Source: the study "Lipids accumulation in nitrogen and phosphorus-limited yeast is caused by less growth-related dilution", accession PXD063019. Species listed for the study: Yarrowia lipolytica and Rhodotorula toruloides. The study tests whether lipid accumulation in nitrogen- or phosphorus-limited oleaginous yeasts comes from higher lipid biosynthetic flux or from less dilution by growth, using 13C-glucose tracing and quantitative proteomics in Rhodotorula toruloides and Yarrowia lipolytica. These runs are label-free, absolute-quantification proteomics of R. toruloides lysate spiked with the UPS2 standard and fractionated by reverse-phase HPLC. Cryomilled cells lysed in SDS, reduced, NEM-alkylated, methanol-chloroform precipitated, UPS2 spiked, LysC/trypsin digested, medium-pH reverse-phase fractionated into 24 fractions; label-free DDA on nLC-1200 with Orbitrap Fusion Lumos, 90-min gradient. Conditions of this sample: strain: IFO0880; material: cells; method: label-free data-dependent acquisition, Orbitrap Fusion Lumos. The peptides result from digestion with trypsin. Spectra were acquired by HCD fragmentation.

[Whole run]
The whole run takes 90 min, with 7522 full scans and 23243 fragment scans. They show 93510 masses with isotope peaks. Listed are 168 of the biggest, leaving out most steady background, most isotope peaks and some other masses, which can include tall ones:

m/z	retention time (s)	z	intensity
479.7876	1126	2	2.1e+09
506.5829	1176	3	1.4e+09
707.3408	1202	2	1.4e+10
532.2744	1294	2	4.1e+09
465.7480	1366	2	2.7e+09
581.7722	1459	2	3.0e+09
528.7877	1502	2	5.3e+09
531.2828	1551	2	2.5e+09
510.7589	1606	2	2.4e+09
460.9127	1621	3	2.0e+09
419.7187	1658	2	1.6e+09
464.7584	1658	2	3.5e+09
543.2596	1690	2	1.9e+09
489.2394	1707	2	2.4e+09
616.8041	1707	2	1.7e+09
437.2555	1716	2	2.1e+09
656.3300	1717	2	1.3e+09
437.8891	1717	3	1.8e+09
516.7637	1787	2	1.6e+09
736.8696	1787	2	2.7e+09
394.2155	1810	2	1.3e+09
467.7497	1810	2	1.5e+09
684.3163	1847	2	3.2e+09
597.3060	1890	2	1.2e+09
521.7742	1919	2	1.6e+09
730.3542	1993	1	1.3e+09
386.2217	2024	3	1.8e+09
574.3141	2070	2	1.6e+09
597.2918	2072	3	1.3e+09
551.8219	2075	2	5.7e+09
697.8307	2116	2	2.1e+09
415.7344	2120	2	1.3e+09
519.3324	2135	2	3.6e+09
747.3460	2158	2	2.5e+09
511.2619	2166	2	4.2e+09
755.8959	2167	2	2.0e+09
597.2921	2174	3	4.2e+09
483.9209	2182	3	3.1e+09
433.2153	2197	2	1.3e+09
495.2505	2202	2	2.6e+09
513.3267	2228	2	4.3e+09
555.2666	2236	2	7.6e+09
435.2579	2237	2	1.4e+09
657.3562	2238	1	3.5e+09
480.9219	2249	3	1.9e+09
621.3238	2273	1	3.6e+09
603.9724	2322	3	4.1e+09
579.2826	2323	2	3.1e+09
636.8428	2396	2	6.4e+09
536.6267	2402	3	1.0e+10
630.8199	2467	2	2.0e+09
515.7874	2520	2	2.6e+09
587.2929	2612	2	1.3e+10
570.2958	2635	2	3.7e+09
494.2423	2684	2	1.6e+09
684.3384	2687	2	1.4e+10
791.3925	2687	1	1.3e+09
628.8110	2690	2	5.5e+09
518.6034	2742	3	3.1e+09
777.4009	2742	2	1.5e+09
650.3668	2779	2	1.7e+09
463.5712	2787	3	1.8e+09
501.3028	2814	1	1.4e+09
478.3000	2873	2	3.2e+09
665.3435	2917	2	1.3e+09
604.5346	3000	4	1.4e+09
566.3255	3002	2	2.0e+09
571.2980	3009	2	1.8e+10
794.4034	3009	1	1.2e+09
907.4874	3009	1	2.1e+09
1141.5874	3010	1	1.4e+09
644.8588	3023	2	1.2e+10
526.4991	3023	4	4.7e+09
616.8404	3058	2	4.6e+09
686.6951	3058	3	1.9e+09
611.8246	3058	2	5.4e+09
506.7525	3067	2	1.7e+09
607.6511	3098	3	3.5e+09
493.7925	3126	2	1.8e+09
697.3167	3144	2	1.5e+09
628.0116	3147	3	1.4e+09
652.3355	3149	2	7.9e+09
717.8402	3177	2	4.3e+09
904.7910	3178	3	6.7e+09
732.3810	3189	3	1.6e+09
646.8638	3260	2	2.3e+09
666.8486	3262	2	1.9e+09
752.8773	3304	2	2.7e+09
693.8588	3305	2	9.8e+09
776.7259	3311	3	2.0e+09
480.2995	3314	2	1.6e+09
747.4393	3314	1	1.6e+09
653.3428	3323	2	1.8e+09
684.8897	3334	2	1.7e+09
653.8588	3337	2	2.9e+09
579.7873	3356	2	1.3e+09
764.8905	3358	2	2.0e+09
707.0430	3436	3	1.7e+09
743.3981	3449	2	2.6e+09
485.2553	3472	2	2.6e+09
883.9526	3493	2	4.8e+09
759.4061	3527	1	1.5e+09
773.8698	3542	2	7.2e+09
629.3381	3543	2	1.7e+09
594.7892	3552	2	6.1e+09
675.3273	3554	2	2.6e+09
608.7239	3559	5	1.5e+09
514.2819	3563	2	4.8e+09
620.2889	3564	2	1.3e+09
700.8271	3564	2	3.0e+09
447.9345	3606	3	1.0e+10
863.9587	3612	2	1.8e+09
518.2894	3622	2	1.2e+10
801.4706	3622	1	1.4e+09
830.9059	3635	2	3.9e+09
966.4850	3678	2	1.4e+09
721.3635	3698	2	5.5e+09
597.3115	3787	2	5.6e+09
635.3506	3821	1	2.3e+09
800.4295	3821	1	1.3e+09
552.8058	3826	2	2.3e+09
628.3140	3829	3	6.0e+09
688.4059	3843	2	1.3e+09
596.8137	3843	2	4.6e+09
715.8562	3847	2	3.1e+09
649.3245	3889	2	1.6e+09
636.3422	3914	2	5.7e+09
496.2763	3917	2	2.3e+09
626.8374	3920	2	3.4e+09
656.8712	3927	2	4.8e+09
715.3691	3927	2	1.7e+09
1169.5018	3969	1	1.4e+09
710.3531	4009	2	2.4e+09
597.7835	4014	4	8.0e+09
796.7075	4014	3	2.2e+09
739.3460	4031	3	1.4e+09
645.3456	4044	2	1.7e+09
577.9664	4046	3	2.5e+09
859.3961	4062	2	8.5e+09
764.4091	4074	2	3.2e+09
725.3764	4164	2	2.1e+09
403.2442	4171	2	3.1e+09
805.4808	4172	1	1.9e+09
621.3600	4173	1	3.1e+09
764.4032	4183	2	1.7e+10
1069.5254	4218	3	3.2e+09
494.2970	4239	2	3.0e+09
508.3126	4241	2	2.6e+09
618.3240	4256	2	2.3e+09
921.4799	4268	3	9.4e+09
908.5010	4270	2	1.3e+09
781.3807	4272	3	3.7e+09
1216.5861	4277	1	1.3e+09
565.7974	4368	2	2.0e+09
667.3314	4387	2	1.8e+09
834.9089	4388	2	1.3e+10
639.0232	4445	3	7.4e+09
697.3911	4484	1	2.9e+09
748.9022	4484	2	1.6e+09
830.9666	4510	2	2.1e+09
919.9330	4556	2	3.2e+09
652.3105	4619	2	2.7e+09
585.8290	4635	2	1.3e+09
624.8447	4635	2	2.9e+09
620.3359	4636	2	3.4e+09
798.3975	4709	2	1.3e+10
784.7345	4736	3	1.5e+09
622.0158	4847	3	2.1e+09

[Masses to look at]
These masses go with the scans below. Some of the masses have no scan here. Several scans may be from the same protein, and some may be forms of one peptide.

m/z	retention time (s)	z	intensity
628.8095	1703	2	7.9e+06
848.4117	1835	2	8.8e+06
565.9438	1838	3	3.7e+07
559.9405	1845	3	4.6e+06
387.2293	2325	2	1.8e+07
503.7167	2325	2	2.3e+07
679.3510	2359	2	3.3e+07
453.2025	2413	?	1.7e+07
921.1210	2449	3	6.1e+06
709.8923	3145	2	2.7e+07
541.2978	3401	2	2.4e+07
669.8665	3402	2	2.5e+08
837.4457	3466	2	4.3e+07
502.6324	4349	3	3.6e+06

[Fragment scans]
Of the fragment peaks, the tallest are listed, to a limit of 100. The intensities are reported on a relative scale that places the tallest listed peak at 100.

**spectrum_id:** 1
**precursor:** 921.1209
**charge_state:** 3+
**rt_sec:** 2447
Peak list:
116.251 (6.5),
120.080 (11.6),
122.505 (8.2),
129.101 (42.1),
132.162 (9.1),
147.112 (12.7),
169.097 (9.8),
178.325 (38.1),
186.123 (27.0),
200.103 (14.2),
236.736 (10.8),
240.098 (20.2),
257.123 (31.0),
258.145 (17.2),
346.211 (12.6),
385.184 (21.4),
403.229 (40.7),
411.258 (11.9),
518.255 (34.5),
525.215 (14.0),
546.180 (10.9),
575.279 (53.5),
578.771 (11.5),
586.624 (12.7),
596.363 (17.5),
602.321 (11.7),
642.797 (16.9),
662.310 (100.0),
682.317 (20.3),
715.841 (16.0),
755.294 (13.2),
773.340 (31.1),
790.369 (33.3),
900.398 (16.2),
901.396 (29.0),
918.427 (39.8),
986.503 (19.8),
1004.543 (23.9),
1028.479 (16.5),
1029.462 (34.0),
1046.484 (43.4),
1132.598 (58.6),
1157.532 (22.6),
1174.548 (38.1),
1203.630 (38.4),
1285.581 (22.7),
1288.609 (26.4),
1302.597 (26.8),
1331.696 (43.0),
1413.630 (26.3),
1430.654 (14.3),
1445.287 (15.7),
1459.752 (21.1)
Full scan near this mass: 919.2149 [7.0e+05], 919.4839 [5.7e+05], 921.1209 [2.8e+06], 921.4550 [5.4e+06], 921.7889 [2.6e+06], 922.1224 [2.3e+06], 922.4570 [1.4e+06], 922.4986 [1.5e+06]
Peak assignments:
120.080  immonium F
129.101  y1-H2O
147.112  y1
169.097  b2-NH3
186.123  b2
200.103  internal QA
257.123  internal QQ
258.145  y2-NH3
346.211  y3
385.184  internal QQQ
403.229  y4
411.258  internal PLSL
518.255  y5
575.279  y6
578.771  y11-H2O²⁺
602.321  b12²⁺
642.797  y12-H2O²⁺
662.310  y7
715.841  y13²⁺
773.340  y8-NH3
790.369  y8
901.396  y9-NH3
918.427  y9
986.503  b18²⁺
1004.543  b10
1028.479  y10-H2O
1029.462  y10-NH3
1046.484  y10
1132.598  b11
1157.532  y11-NH3
1174.548  y11
1203.630  b12
1285.581  y12-NH3
1288.609  y24²⁺
1302.597  y12
1331.696  b13
1413.630  y13-NH3
1430.654  y13
1459.752  b14
Rank 1: GKPLSLSSSFQAQQQQQQQSGN(+0.98)GAQK, 0.98
Protein: Spo12 family protein (FGENESH: predicted gene_12.310, A0A0K3CKX3)

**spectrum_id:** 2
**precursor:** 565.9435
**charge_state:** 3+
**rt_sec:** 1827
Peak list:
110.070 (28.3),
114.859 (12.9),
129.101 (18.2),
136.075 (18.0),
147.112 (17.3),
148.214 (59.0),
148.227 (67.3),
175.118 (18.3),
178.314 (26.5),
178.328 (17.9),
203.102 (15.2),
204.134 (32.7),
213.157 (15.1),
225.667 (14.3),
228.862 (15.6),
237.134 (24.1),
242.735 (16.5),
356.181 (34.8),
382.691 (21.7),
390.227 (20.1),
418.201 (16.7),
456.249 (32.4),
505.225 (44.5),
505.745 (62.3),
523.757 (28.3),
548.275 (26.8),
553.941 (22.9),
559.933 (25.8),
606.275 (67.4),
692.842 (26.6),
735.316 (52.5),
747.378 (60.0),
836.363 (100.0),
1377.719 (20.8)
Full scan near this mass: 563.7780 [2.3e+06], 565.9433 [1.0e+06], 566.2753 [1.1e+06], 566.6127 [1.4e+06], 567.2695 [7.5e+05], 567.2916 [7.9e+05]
Peak assignments:
110.070  immonium H
129.101  y1-H2O
147.112  y1
203.102  internal TT
204.134  y2
237.134  b2
505.225  y5
559.933  precursor-H2O³⁺
606.275  y6
692.842  y14-H2O²⁺
735.316  y7
747.378  b8
836.363  y8
Rank 1: VHGPPTTGLTETGEDGK, 0.99
Protein: BY PROTMAP: gi|472586126|gb|EMS23654.1| Legume-like lectin [Rhodosporidium toruloides NP11] gi|647397790|emb|CDR41054.1| RHTO0S05e11254g1_1 [Rhodosporidium toruloides] (FGENESH: predicted gene_12.327, A0A0K3CSZ4)

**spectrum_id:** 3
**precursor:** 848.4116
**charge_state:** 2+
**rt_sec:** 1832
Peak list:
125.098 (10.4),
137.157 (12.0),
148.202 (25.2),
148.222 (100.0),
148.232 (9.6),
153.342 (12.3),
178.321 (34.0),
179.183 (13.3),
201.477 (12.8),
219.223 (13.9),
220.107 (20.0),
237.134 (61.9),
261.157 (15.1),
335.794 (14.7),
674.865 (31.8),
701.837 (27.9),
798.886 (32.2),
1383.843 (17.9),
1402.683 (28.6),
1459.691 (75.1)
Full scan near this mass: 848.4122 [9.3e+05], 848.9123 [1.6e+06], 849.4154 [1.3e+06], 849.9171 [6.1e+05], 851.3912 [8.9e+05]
Peak assignments:
237.134  b2
701.837  y14²⁺
798.886  y16²⁺
1402.683  y14
1459.691  y15
Rank 1: VHGPPTTGLTETGEDGK, 0.60 / other, 0.40
Protein: BY PROTMAP: gi|472586126|gb|EMS23654.1| Legume-like lectin [Rhodosporidium toruloides NP11] gi|647397790|emb|CDR41054.1| RHTO0S05e11254g1_1 [Rhodosporidium toruloides] (FGENESH: predicted gene_12.327, A0A0K3CSZ4), if the peptide is right

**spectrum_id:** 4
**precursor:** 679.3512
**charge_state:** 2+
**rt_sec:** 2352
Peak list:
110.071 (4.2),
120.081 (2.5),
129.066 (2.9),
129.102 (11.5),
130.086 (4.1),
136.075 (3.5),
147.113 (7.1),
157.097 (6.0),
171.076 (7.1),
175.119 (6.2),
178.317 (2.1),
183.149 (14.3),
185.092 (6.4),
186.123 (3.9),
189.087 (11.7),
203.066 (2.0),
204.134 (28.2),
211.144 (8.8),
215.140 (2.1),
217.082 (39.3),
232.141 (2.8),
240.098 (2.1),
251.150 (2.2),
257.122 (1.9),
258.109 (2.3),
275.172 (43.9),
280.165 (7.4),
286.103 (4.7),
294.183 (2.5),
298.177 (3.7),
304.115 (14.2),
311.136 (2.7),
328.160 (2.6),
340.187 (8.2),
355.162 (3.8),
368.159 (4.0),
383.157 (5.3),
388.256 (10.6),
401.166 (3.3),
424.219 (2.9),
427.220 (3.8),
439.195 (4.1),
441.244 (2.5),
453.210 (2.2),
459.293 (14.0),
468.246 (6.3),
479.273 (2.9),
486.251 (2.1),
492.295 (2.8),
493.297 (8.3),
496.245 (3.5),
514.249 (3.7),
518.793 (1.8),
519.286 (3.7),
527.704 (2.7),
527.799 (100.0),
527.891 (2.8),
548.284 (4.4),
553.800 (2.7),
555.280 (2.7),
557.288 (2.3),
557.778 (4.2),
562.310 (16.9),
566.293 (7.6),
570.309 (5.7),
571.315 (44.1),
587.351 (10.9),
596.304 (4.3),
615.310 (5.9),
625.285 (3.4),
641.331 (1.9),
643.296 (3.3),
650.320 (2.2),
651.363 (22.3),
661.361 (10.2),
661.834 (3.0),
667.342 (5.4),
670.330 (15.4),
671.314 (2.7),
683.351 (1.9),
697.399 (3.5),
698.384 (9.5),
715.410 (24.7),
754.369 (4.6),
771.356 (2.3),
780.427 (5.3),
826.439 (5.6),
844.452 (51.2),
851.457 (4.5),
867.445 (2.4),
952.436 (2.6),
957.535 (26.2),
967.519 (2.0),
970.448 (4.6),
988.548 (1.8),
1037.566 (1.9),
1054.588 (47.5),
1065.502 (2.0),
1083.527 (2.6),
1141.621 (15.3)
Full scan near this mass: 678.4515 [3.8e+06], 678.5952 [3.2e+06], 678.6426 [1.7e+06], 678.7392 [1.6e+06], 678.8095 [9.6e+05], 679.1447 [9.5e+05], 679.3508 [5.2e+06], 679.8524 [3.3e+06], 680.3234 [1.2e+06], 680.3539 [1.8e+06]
Peak assignments:
129.066  internal AG
129.102  y1-H2O
130.086  y1-NH3
147.113  y1
157.097  internal SP-CO
183.149  internal PL-CO
185.092  internal SP
186.123  y2-H2O
189.087  a2
203.066  internal DS
204.134  y2
211.144  internal PL
217.082  b2
240.098  internal EQ-H2O
257.122  internal QQ
258.109  internal EQ
275.172  y3
280.165  internal SPL-H2O
286.103  b3-H2O
294.183  y6²⁺
298.177  internal SPL
304.115  b3
328.160  internal QQA
340.187  internal PLE
383.157  b4-H2O
388.256  y4
401.166  b4
427.220  internal SPLE
441.244  internal QQAI
459.293  y5
468.246  internal PLEQ
479.273  y9²⁺
496.245  b5-H2O
514.249  b5
518.793  y10-H2O²⁺
519.286  y10-NH3²⁺
527.799  y10²⁺
562.310  y11-H2O²⁺
571.315  y11²⁺
587.351  y6
596.304  internal PLEQQ
625.285  b6-H2O
643.296  b6
667.342  internal PLEQQA
698.384  y7-NH3
715.410  y7
771.356  b7
826.439  y8-H2O
844.452  y8
952.436  b9-H2O
957.535  y9
970.448  b9
1037.566  y10-NH3
1054.588  y10
1083.527  b10
1141.621  y11
Rank 1: TDSPLEQQAIAGK, 0.99
Protein: protein O-GlcNAc transferase (FGENESH: predicted gene_9.446, A0A0K3CHU9)

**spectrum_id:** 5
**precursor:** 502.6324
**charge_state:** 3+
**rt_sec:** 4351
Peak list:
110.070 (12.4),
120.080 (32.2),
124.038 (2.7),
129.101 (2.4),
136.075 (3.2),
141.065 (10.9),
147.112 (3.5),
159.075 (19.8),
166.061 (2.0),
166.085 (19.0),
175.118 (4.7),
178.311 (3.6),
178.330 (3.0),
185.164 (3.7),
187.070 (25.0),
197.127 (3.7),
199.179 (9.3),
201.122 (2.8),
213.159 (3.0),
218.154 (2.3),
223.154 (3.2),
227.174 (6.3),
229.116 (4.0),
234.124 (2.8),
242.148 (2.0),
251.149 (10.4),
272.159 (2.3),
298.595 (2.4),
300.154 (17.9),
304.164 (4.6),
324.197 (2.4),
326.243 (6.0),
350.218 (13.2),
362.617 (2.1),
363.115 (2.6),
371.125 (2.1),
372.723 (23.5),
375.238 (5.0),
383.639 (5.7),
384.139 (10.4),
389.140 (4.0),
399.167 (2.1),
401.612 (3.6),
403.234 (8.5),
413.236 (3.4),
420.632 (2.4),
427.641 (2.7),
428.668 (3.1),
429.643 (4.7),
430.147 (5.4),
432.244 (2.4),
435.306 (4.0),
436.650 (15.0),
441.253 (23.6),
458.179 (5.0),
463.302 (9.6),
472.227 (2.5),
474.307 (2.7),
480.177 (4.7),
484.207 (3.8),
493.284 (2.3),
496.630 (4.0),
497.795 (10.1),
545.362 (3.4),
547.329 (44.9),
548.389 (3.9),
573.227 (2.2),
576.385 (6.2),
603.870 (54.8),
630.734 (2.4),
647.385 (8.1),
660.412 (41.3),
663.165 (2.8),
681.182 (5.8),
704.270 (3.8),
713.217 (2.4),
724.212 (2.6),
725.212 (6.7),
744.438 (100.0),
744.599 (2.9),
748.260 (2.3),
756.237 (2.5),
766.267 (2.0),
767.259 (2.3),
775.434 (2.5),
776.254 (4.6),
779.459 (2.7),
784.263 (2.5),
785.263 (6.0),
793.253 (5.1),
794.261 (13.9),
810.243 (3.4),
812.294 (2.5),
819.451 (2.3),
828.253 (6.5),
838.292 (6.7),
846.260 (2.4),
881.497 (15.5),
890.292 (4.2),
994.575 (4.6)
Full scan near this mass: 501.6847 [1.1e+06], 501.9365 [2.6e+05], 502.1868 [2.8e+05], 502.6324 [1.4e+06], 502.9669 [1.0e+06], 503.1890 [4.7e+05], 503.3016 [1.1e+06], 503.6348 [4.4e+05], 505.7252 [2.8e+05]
Peak assignments:
110.070  immonium H
136.075  immonium Y
159.075  a2
175.118  y1
185.164  internal LV-CO
187.070  b2
199.179  internal LL-CO
213.159  internal LV
223.154  internal LH-CO
227.174  internal LL
251.149  internal LH
272.159  a3
300.154  b3
324.197  y5²⁺
326.243  internal LLV
350.218  internal VLH
372.723  y6²⁺
413.236  b4
441.253  y7²⁺
463.302  internal LVLH
496.630  precursor-H2O³⁺
497.795  y8²⁺
547.329  y9²⁺
603.870  y10²⁺
647.385  y5
660.412  y11²⁺
744.438  y6
881.497  y7
994.575  y8
Rank 1: GELLVLHPPLVYR, 0.99
Protein: a variant or close relative of Delta 8-(E)-sphingolipid desaturase (FGENESH: predicted gene_10.239, A0A0K3CQQ9)

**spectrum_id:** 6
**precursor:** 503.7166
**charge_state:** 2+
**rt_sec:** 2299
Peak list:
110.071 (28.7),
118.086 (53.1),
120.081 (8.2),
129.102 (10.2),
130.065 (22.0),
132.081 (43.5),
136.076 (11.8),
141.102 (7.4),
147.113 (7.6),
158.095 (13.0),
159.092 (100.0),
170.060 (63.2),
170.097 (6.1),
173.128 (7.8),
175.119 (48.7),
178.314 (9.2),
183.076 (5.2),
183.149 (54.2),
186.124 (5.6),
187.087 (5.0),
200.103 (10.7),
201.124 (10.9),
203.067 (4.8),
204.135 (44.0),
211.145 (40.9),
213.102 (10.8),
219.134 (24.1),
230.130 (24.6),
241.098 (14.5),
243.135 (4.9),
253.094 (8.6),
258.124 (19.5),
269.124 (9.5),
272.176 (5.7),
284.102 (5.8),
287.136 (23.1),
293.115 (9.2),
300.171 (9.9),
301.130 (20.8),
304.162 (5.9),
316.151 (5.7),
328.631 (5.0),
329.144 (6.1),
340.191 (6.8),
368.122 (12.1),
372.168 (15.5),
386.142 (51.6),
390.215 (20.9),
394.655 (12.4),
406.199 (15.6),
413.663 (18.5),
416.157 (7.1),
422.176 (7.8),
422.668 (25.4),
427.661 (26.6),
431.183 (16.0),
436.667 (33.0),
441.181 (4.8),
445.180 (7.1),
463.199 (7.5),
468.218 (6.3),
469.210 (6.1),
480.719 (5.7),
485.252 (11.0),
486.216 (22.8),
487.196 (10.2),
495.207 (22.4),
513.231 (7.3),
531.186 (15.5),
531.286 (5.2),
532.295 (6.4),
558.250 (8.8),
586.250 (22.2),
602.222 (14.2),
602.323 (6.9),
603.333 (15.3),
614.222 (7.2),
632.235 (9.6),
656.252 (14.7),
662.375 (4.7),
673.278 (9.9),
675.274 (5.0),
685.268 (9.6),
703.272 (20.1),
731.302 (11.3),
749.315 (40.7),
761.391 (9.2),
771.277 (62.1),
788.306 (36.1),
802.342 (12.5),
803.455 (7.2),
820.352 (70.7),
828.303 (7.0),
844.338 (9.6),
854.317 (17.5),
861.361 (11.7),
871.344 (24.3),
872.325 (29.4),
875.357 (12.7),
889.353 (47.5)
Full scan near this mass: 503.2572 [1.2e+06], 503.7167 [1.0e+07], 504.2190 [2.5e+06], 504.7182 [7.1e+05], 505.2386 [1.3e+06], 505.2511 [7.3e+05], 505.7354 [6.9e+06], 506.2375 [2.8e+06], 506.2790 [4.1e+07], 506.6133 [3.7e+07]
Peak assignments:
110.071  immonium H
118.086  y1
136.076  immonium Y
159.092  immonium W
201.124  y2-H2O
219.134  y2
230.130  a2
258.124  b2
316.151  y3-H2O
368.122  internal HDD
372.168  internal AYH
394.655  b6²⁺
416.157  internal YHD
431.183  y4-H2O
445.180  b7²⁺
487.196  internal AYHD
495.207  precursor-NH3²⁺
531.186  internal YHDD
558.250  b4
586.250  y5
673.278  b5
731.302  y6-H2O
749.315  y6
788.306  b6
802.342  y7-H2O
820.352  y7
861.361  a7
871.344  b7-H2O
889.353  b7
Rank 1: WAYHDDTV, 0.99
Protein: Ubiquitin-conjugating enzyme E2 W (Rt10032_c11g4610, A0A511KJQ1)

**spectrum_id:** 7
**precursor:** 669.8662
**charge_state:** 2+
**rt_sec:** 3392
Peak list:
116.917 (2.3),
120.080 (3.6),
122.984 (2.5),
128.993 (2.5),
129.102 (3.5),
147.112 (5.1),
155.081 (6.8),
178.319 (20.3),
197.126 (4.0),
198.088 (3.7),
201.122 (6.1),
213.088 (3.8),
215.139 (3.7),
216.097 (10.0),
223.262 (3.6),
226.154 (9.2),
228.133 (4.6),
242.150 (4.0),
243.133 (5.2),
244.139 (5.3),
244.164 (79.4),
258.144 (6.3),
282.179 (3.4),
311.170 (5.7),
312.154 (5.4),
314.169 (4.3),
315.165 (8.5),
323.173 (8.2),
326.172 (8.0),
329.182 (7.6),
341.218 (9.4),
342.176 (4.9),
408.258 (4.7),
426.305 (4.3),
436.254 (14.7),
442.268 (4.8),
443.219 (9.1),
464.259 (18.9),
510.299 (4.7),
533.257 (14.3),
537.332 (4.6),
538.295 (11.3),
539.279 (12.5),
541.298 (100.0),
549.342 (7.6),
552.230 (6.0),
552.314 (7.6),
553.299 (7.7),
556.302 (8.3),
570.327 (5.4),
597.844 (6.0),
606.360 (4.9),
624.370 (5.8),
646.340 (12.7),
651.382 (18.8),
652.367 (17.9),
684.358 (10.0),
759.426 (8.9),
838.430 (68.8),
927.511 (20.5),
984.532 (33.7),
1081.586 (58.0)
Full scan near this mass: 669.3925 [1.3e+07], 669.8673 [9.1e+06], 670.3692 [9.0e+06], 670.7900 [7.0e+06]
Peak assignments:
129.102  y1-H2O
147.112  y1
155.081  internal PG
201.122  internal IS
213.088  internal DP
226.154  y2-H2O
244.164  y2
258.144  b3
282.179  internal PAI
323.173  internal PGPA
436.254  internal PGPAI
464.259  y9²⁺
533.257  y5
541.298  y11²⁺
549.342  internal PGPAII
597.844  y12²⁺
646.340  y6
759.426  y7
927.511  y9
984.532  y10
1081.586  y11
Rank 1: SGLPGPAIISSDPK, 0.99
Protein: BY PROTMAP: gi|472586126|gb|EMS23654.1| Legume-like lectin [Rhodosporidium toruloides NP11] gi|647397790|emb|CDR41054.1| RHTO0S05e11254g1_1 [Rhodosporidium toruloides] (FGENESH: predicted gene_12.327, A0A0K3CSZ4)

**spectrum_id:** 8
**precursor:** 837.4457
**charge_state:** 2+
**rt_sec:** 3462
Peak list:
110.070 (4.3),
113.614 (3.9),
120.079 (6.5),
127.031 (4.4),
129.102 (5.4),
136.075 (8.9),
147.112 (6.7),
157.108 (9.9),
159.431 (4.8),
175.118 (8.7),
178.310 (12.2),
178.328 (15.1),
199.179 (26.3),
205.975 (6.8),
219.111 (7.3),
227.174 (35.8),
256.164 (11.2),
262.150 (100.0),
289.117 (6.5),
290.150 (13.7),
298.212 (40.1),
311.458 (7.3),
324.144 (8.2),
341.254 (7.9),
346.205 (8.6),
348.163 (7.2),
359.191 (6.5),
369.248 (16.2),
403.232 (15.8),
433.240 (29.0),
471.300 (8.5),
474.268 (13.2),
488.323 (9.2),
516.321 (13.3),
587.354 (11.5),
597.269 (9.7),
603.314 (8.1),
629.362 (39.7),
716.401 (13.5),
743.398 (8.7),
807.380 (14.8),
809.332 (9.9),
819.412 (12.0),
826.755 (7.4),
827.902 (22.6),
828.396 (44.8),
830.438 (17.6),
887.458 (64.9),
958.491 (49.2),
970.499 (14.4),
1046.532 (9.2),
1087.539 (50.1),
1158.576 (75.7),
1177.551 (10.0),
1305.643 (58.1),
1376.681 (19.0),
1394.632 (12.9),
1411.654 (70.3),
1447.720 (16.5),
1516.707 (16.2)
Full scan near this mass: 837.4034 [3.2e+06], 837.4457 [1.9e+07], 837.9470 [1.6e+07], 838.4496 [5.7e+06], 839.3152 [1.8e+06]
Peak assignments:
120.079  immonium F
129.102  y1-H2O
147.112  y1
199.179  a2
219.111  internal AF
227.174  b2
256.164  internal LAA
290.150  internal AAF
298.212  b3
341.254  a4
346.205  y3
369.248  b4
403.232  internal LAAF
433.240  y4
488.323  a5
516.321  b5
587.354  b6
629.362  y6
716.401  b7
743.398  y7
830.438  y8
887.458  y9
958.491  y10
1087.539  y11
1158.576  y12
1305.643  y13
1376.681  y14
1447.720  y15
Rank 1: ILAAFAEAGSNPVSAQK, 0.99
Protein: protein O-GlcNAc transferase (FGENESH: predicted gene_9.446, A0A0K3CHU9)

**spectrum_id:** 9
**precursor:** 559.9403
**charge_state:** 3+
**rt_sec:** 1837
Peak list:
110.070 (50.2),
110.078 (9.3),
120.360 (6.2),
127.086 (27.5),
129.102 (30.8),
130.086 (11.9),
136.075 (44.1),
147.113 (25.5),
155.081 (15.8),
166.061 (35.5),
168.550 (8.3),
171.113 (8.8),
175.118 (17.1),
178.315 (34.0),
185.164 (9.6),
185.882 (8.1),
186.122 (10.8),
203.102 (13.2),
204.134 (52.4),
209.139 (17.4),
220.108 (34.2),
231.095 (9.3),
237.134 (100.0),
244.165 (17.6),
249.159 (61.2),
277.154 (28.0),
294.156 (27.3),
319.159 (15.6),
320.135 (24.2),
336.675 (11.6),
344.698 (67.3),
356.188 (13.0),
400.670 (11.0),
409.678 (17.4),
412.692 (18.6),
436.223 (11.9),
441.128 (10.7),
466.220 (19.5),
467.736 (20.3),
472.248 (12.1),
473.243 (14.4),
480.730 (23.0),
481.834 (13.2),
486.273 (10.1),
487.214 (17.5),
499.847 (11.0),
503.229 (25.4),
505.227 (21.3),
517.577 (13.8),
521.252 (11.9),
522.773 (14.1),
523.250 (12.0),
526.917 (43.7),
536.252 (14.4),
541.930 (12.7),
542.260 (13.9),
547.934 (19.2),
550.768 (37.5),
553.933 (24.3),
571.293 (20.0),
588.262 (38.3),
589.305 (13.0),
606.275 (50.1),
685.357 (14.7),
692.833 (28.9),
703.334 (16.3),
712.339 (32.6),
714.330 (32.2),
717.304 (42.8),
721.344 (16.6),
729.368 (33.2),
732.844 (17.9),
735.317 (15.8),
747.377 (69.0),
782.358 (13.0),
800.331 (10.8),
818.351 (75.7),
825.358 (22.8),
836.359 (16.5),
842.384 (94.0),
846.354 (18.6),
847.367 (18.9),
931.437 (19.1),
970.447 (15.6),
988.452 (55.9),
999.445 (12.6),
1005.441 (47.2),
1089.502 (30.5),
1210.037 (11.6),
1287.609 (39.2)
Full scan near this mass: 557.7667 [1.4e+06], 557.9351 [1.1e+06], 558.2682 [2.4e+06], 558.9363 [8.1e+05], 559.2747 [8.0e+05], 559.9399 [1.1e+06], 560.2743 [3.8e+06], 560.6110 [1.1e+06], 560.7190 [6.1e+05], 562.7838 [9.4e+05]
Relative to scan 2, this peptide measures about 18.01 Da lighter. The peaks in common include that scan's b2, b8, y1, y2, y5, y6 and y7. Moved by the same mass: scan 2's y8 to 818.351.
Peak assignments:
110.070  immonium H
127.086  internal GP-CO
129.102  y1-H2O
130.086  y1-NH3
147.113  y1
155.081  internal GP
171.113  internal GL
186.122  y2-H2O
203.102  internal TT
204.134  y2
209.139  a2
231.095  internal ET
237.134  b2
294.156  b3
319.159  y3
336.675  b7-H2O²⁺
400.670  y8-H2O²⁺
409.678  y8²⁺
466.220  y9²⁺
472.248  b10²⁺
487.214  y5-H2O
505.227  y5
526.917  y16³⁺
536.252  y11-H2O²⁺
553.933  precursor-H2O³⁺
571.293  b6-H2O
588.262  y6-H2O
589.305  b6
606.275  y6
692.833  y14²⁺
712.339  y15-H2O²⁺
717.304  y7-H2O
721.344  y15²⁺
729.368  b8-H2O
735.317  y7
747.377  b8
800.331  y8-H2O
818.351  y8
931.437  y9
970.447  y10-H2O
988.452  y10
1089.502  y11
1287.609  y13
Rank 1: VHGPPTTGLT(-18.01)ETGEDGK, 0.65 / VHGPPTTGLTET(-18.01)GEDGK, 0.10 / VHGPPTTGLTE(-18.01)TGEDGK, 0.05 / other, 0.20
Same sequence; the site is what is uncertain.
Protein: BY PROTMAP: gi|472586126|gb|EMS23654.1| Legume-like lectin [Rhodosporidium toruloides NP11] gi|647397790|emb|CDR41054.1| RHTO0S05e11254g1_1 [Rhodosporidium toruloides] (FGENESH: predicted gene_12.327, A0A0K3CSZ4)

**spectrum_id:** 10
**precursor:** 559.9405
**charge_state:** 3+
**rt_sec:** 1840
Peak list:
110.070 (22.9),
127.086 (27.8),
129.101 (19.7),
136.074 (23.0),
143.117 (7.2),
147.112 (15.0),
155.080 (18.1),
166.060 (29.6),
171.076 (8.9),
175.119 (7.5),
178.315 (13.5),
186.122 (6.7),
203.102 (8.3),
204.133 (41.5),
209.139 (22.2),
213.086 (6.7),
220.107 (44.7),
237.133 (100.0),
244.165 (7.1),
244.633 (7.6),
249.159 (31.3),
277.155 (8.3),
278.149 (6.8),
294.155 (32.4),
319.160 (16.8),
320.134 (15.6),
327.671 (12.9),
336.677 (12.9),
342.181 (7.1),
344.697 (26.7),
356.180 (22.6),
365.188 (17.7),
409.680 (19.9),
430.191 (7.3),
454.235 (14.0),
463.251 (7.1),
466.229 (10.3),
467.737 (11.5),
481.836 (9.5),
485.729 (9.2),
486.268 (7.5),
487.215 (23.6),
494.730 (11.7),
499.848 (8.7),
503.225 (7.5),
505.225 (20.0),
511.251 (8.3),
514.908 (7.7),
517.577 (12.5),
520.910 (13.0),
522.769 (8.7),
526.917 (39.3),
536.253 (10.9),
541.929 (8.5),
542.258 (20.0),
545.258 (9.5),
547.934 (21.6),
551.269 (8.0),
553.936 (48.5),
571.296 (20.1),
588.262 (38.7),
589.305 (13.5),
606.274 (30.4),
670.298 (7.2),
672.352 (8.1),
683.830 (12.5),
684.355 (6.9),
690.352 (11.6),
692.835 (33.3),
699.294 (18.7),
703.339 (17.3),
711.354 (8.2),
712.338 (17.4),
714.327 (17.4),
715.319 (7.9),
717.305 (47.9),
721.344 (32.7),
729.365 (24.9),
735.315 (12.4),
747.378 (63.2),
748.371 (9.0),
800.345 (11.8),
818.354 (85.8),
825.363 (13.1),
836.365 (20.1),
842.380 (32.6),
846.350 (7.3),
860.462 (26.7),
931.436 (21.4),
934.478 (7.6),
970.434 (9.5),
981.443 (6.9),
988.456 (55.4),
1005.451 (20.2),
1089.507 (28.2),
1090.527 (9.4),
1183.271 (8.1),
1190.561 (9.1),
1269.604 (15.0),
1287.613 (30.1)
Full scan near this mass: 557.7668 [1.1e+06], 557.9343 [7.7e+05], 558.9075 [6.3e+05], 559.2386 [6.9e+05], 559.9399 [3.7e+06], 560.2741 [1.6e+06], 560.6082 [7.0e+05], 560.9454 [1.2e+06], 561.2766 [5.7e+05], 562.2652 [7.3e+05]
Peak assignments: no ion series assigned
Rank 1: no peptide assigned

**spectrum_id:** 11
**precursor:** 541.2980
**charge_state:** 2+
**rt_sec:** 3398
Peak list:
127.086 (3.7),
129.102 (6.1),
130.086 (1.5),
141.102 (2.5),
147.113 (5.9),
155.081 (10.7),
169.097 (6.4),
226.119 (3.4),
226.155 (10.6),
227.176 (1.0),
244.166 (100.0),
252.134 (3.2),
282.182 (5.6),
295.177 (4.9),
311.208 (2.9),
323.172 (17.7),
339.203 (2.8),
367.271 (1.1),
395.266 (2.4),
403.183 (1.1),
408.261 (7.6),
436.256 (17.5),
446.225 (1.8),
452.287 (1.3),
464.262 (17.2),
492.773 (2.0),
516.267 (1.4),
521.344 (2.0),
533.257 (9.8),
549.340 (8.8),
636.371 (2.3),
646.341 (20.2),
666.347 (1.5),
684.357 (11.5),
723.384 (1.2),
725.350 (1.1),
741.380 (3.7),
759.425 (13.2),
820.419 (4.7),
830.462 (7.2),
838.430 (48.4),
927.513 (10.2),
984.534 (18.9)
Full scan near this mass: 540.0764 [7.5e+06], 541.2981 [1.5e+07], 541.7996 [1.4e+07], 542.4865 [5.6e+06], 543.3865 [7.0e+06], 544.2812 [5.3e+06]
Compared with scan 7, the neutral mass is about 257.14 Da lighter. The two peak together, so the shorter may have broken off the longer in the ion source. Recurring here: that scan's y1, y2, y5, y6, y7, y9, y9²⁺ and y10.
Peak assignments:
127.086  a2
129.102  y1-H2O
130.086  y1-NH3
141.102  internal PA-CO
147.113  y1
155.081  b2
169.097  internal PA
226.119  internal GPA
226.155  y2-H2O
227.176  internal II
244.166  y2
252.134  b3
282.182  internal PAI
295.177  a4
323.172  b4
339.203  internal GPAI
395.266  internal PAII
403.183  internal ISSD
408.261  a5
436.256  b5
446.225  y4
464.262  y9²⁺
492.773  y10²⁺
521.344  a6
533.257  y5
549.340  b6
636.371  b7
646.341  y6
759.425  y7
820.419  b9-H2O
830.462  y8
838.430  b9
927.513  y9
984.534  y10
Rank 1: PGPAIISSDPK, 0.99
Protein: BY PROTMAP: gi|472586126|gb|EMS23654.1| Legume-like lectin [Rhodosporidium toruloides NP11] gi|647397790|emb|CDR41054.1| RHTO0S05e11254g1_1 [Rhodosporidium toruloides] (FGENESH: predicted gene_12.327, A0A0K3CSZ4)

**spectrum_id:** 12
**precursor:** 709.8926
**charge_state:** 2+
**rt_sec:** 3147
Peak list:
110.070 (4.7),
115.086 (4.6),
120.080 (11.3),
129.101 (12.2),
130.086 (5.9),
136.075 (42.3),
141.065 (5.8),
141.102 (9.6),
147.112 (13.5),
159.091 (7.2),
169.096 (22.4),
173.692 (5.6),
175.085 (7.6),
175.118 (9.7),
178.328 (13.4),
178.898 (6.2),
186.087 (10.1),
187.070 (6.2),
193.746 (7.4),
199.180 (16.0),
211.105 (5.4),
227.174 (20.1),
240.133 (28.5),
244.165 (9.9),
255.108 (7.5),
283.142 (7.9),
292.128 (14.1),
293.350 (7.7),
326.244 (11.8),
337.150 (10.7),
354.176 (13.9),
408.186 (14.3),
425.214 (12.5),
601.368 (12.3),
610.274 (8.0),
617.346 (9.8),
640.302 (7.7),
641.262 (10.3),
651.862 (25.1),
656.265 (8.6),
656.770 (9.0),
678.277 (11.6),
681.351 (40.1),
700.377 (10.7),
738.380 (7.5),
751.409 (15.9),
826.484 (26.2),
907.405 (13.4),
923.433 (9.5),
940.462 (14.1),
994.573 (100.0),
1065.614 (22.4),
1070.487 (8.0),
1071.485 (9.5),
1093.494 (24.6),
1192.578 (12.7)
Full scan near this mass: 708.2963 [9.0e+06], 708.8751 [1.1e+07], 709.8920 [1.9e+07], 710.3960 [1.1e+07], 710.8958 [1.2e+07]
Peak assignments:
120.080  immonium F
129.101  y1-H2O
130.086  y1-NH3
147.112  y1
186.087  b2
240.133  internal PAA
244.165  y2
283.142  b3
337.150  b4-NH3
354.176  b4
408.186  b5-NH3
425.214  b5
601.368  y5
617.346  y12²⁺
826.484  y7
994.573  y9
1065.614  y10
Rank 1: ANPAAPAPQPIFPK, 0.99
Protein: protein O-GlcNAc transferase (FGENESH: predicted gene_9.446, A0A0K3CHU9)

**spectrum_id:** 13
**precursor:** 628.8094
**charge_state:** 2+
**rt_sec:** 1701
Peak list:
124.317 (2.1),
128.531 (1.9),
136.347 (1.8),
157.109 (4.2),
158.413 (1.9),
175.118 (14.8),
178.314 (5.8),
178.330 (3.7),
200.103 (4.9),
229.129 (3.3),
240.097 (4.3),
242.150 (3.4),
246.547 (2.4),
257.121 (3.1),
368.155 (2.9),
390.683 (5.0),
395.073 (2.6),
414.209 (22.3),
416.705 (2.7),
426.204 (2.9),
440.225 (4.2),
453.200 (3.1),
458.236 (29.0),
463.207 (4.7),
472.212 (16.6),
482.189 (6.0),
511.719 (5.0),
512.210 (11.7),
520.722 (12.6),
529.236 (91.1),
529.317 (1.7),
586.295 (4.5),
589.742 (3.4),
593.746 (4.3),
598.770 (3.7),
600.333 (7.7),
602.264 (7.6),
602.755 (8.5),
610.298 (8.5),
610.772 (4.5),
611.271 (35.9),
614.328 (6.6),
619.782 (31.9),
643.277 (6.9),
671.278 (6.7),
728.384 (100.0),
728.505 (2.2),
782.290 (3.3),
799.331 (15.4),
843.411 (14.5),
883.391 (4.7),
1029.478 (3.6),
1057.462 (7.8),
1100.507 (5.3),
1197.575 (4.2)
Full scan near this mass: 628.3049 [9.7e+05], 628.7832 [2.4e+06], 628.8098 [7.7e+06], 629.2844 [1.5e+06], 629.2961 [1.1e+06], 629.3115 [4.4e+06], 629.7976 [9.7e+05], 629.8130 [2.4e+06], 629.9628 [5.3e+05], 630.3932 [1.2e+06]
Peak assignments:
157.109  y1-H2O
175.118  y1
200.103  internal AQ
229.129  y2-NH3
414.209  b4
512.210  b5-NH3
529.236  b5
728.384  y6
843.411  y7
1029.478  y9
1100.507  y10
Rank 1: RAADDPWAQAR, 0.99
Protein: BY PROTMAP: gi|472586126|gb|EMS23654.1| Legume-like lectin [Rhodosporidium toruloides NP11] gi|647397790|emb|CDR41054.1| RHTO0S05e11254g1_1 [Rhodosporidium toruloides] (FGENESH: predicted gene_12.327, A0A0K3CSZ4)

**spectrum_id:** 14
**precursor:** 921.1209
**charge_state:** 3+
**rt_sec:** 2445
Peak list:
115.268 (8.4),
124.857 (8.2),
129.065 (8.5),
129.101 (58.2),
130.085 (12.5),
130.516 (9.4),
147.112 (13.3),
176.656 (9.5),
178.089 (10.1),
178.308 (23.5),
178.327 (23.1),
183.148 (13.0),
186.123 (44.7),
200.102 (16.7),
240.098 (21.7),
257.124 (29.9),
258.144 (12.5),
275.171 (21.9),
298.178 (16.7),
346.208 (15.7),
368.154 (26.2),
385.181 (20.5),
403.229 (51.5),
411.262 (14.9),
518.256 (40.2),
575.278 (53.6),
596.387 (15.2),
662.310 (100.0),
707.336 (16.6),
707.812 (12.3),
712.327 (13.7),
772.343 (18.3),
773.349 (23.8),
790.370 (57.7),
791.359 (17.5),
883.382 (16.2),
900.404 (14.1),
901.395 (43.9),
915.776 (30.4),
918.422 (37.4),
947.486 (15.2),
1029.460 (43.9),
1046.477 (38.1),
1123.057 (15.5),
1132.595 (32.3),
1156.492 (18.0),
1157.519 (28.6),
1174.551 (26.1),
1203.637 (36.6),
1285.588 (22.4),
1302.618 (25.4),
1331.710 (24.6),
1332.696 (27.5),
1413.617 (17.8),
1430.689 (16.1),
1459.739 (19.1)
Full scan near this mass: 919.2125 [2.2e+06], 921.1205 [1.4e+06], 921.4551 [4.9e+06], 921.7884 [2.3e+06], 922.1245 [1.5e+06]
The same precursor as scan 1 and at about the same time. Recurring here: that scan's y5, y6, y7, y8, y9, y10, y11 and y12.
Peak assignments:
129.065  internal GA
129.101  y1-H2O
130.085  y1-NH3
147.112  y1
186.123  b2
200.102  internal QA
257.124  internal QQ
258.144  y2-NH3
275.171  y2
298.178  internal PLS
346.208  y3
385.181  internal QQQ
403.229  y4
411.262  internal PLSL
518.256  y5
575.278  y6
596.387  b6
662.310  y7
772.343  y8-H2O
773.349  y8-NH3
790.370  y8
900.404  y9-H2O
901.395  y9-NH3
918.422  y9
1029.460  y10-NH3
1046.477  y10
1132.595  b11
1157.519  y11-NH3
1174.551  y11
1203.637  b12
1285.588  y12-NH3
1302.618  y12
1331.710  b13
1413.617  y13-NH3
1430.689  y13
1459.739  b14
Rank 1: GKPLSLSSSFQAQQQQQQQSGN(+0.98)GAQK, 0.98
Protein: Spo12 family protein (FGENESH: predicted gene_12.310, A0A0K3CKX3)

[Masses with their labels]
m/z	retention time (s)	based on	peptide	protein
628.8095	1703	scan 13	RAADDPWAQAR	BY PROTMAP: gi|472586126|gb|EMS23654.1| Legume-like lectin [Rhodosporidium toruloides NP11] gi|647397790|emb|CDR41054.1| RHTO0S05e11254g1_1 [Rhodosporidium toruloides] (A0A0K3CSZ4)
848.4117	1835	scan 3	VHGPPTTGLTETGEDGK (uncertain)	BY PROTMAP: gi|472586126|gb|EMS23654.1| Legume-like lectin [Rhodosporidium toruloides NP11] gi|647397790|emb|CDR41054.1| RHTO0S05e11254g1_1 [Rhodosporidium toruloides] (A0A0K3CSZ4), if the peptide is right
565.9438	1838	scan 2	VHGPPTTGLTETGEDGK	BY PROTMAP: gi|472586126|gb|EMS23654.1| Legume-like lectin [Rhodosporidium toruloides NP11] gi|647397790|emb|CDR41054.1| RHTO0S05e11254g1_1 [Rhodosporidium toruloides] (A0A0K3CSZ4)
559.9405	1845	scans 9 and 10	VHGPPTTGLT(-18.01)ETGEDGK (site uncertain)	BY PROTMAP: gi|472586126|gb|EMS23654.1| Legume-like lectin [Rhodosporidium toruloides NP11] gi|647397790|emb|CDR41054.1| RHTO0S05e11254g1_1 [Rhodosporidium toruloides] (A0A0K3CSZ4)
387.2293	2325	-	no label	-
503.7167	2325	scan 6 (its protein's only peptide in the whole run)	WAYHDDTV	Ubiquitin-conjugating enzyme E2 W (A0A511KJQ1) (rests on one peptide)
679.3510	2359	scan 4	TDSPLEQQAIAGK	protein O-GlcNAc transferase (A0A0K3CHU9)
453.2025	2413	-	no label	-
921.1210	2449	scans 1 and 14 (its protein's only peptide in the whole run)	GKPLSLSSSFQAQQQQQQQSGN(+0.98)GAQK	Spo12 family protein (A0A0K3CKX3) (rests on one peptide)
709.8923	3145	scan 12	ANPAAPAPQPIFPK	protein O-GlcNAc transferase (A0A0K3CHU9)
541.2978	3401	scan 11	PGPAIISSDPK	BY PROTMAP: gi|472586126|gb|EMS23654.1| Legume-like lectin [Rhodosporidium toruloides NP11] gi|647397790|emb|CDR41054.1| RHTO0S05e11254g1_1 [Rhodosporidium toruloides] (A0A0K3CSZ4)
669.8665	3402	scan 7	SGLPGPAIISSDPK	BY PROTMAP: gi|472586126|gb|EMS23654.1| Legume-like lectin [Rhodosporidium toruloides NP11] gi|647397790|emb|CDR41054.1| RHTO0S05e11254g1_1 [Rhodosporidium toruloides] (A0A0K3CSZ4)
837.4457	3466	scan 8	ILAAFAEAGSNPVSAQK	protein O-GlcNAc transferase (A0A0K3CHU9)
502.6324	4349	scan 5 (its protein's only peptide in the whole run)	GELLVLHPPLVYR	a variant or close relative of Delta 8-(E)-sphingolipid desaturase (A0A0K3CQQ9) (rests on one peptide)

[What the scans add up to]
- Scans 2, 7, 9, 11 and 13: 4 peptides of BY PROTMAP: gi|472586126|gb|EMS23654.1| Legume-like lectin [Rhodosporidium toruloides NP11] gi|647397790|emb|CDR41054.1| RHTO0S05e11254g1_1 [Rhodosporidium toruloides] (FGENESH: predicted gene_12.327, A0A0K3CSZ4). These scans cover residues 99-115, 133-146 and 543-553 of its 556 residues. Scan 3 may belong here too.
- Scans 4, 8 and 12: 3 peptides of protein O-GlcNAc transferase (FGENESH: predicted gene_9.446, A0A0K3CHU9). These scans cover residues 176-188, 989-1005 and 1431-1444 of its 2015 residues.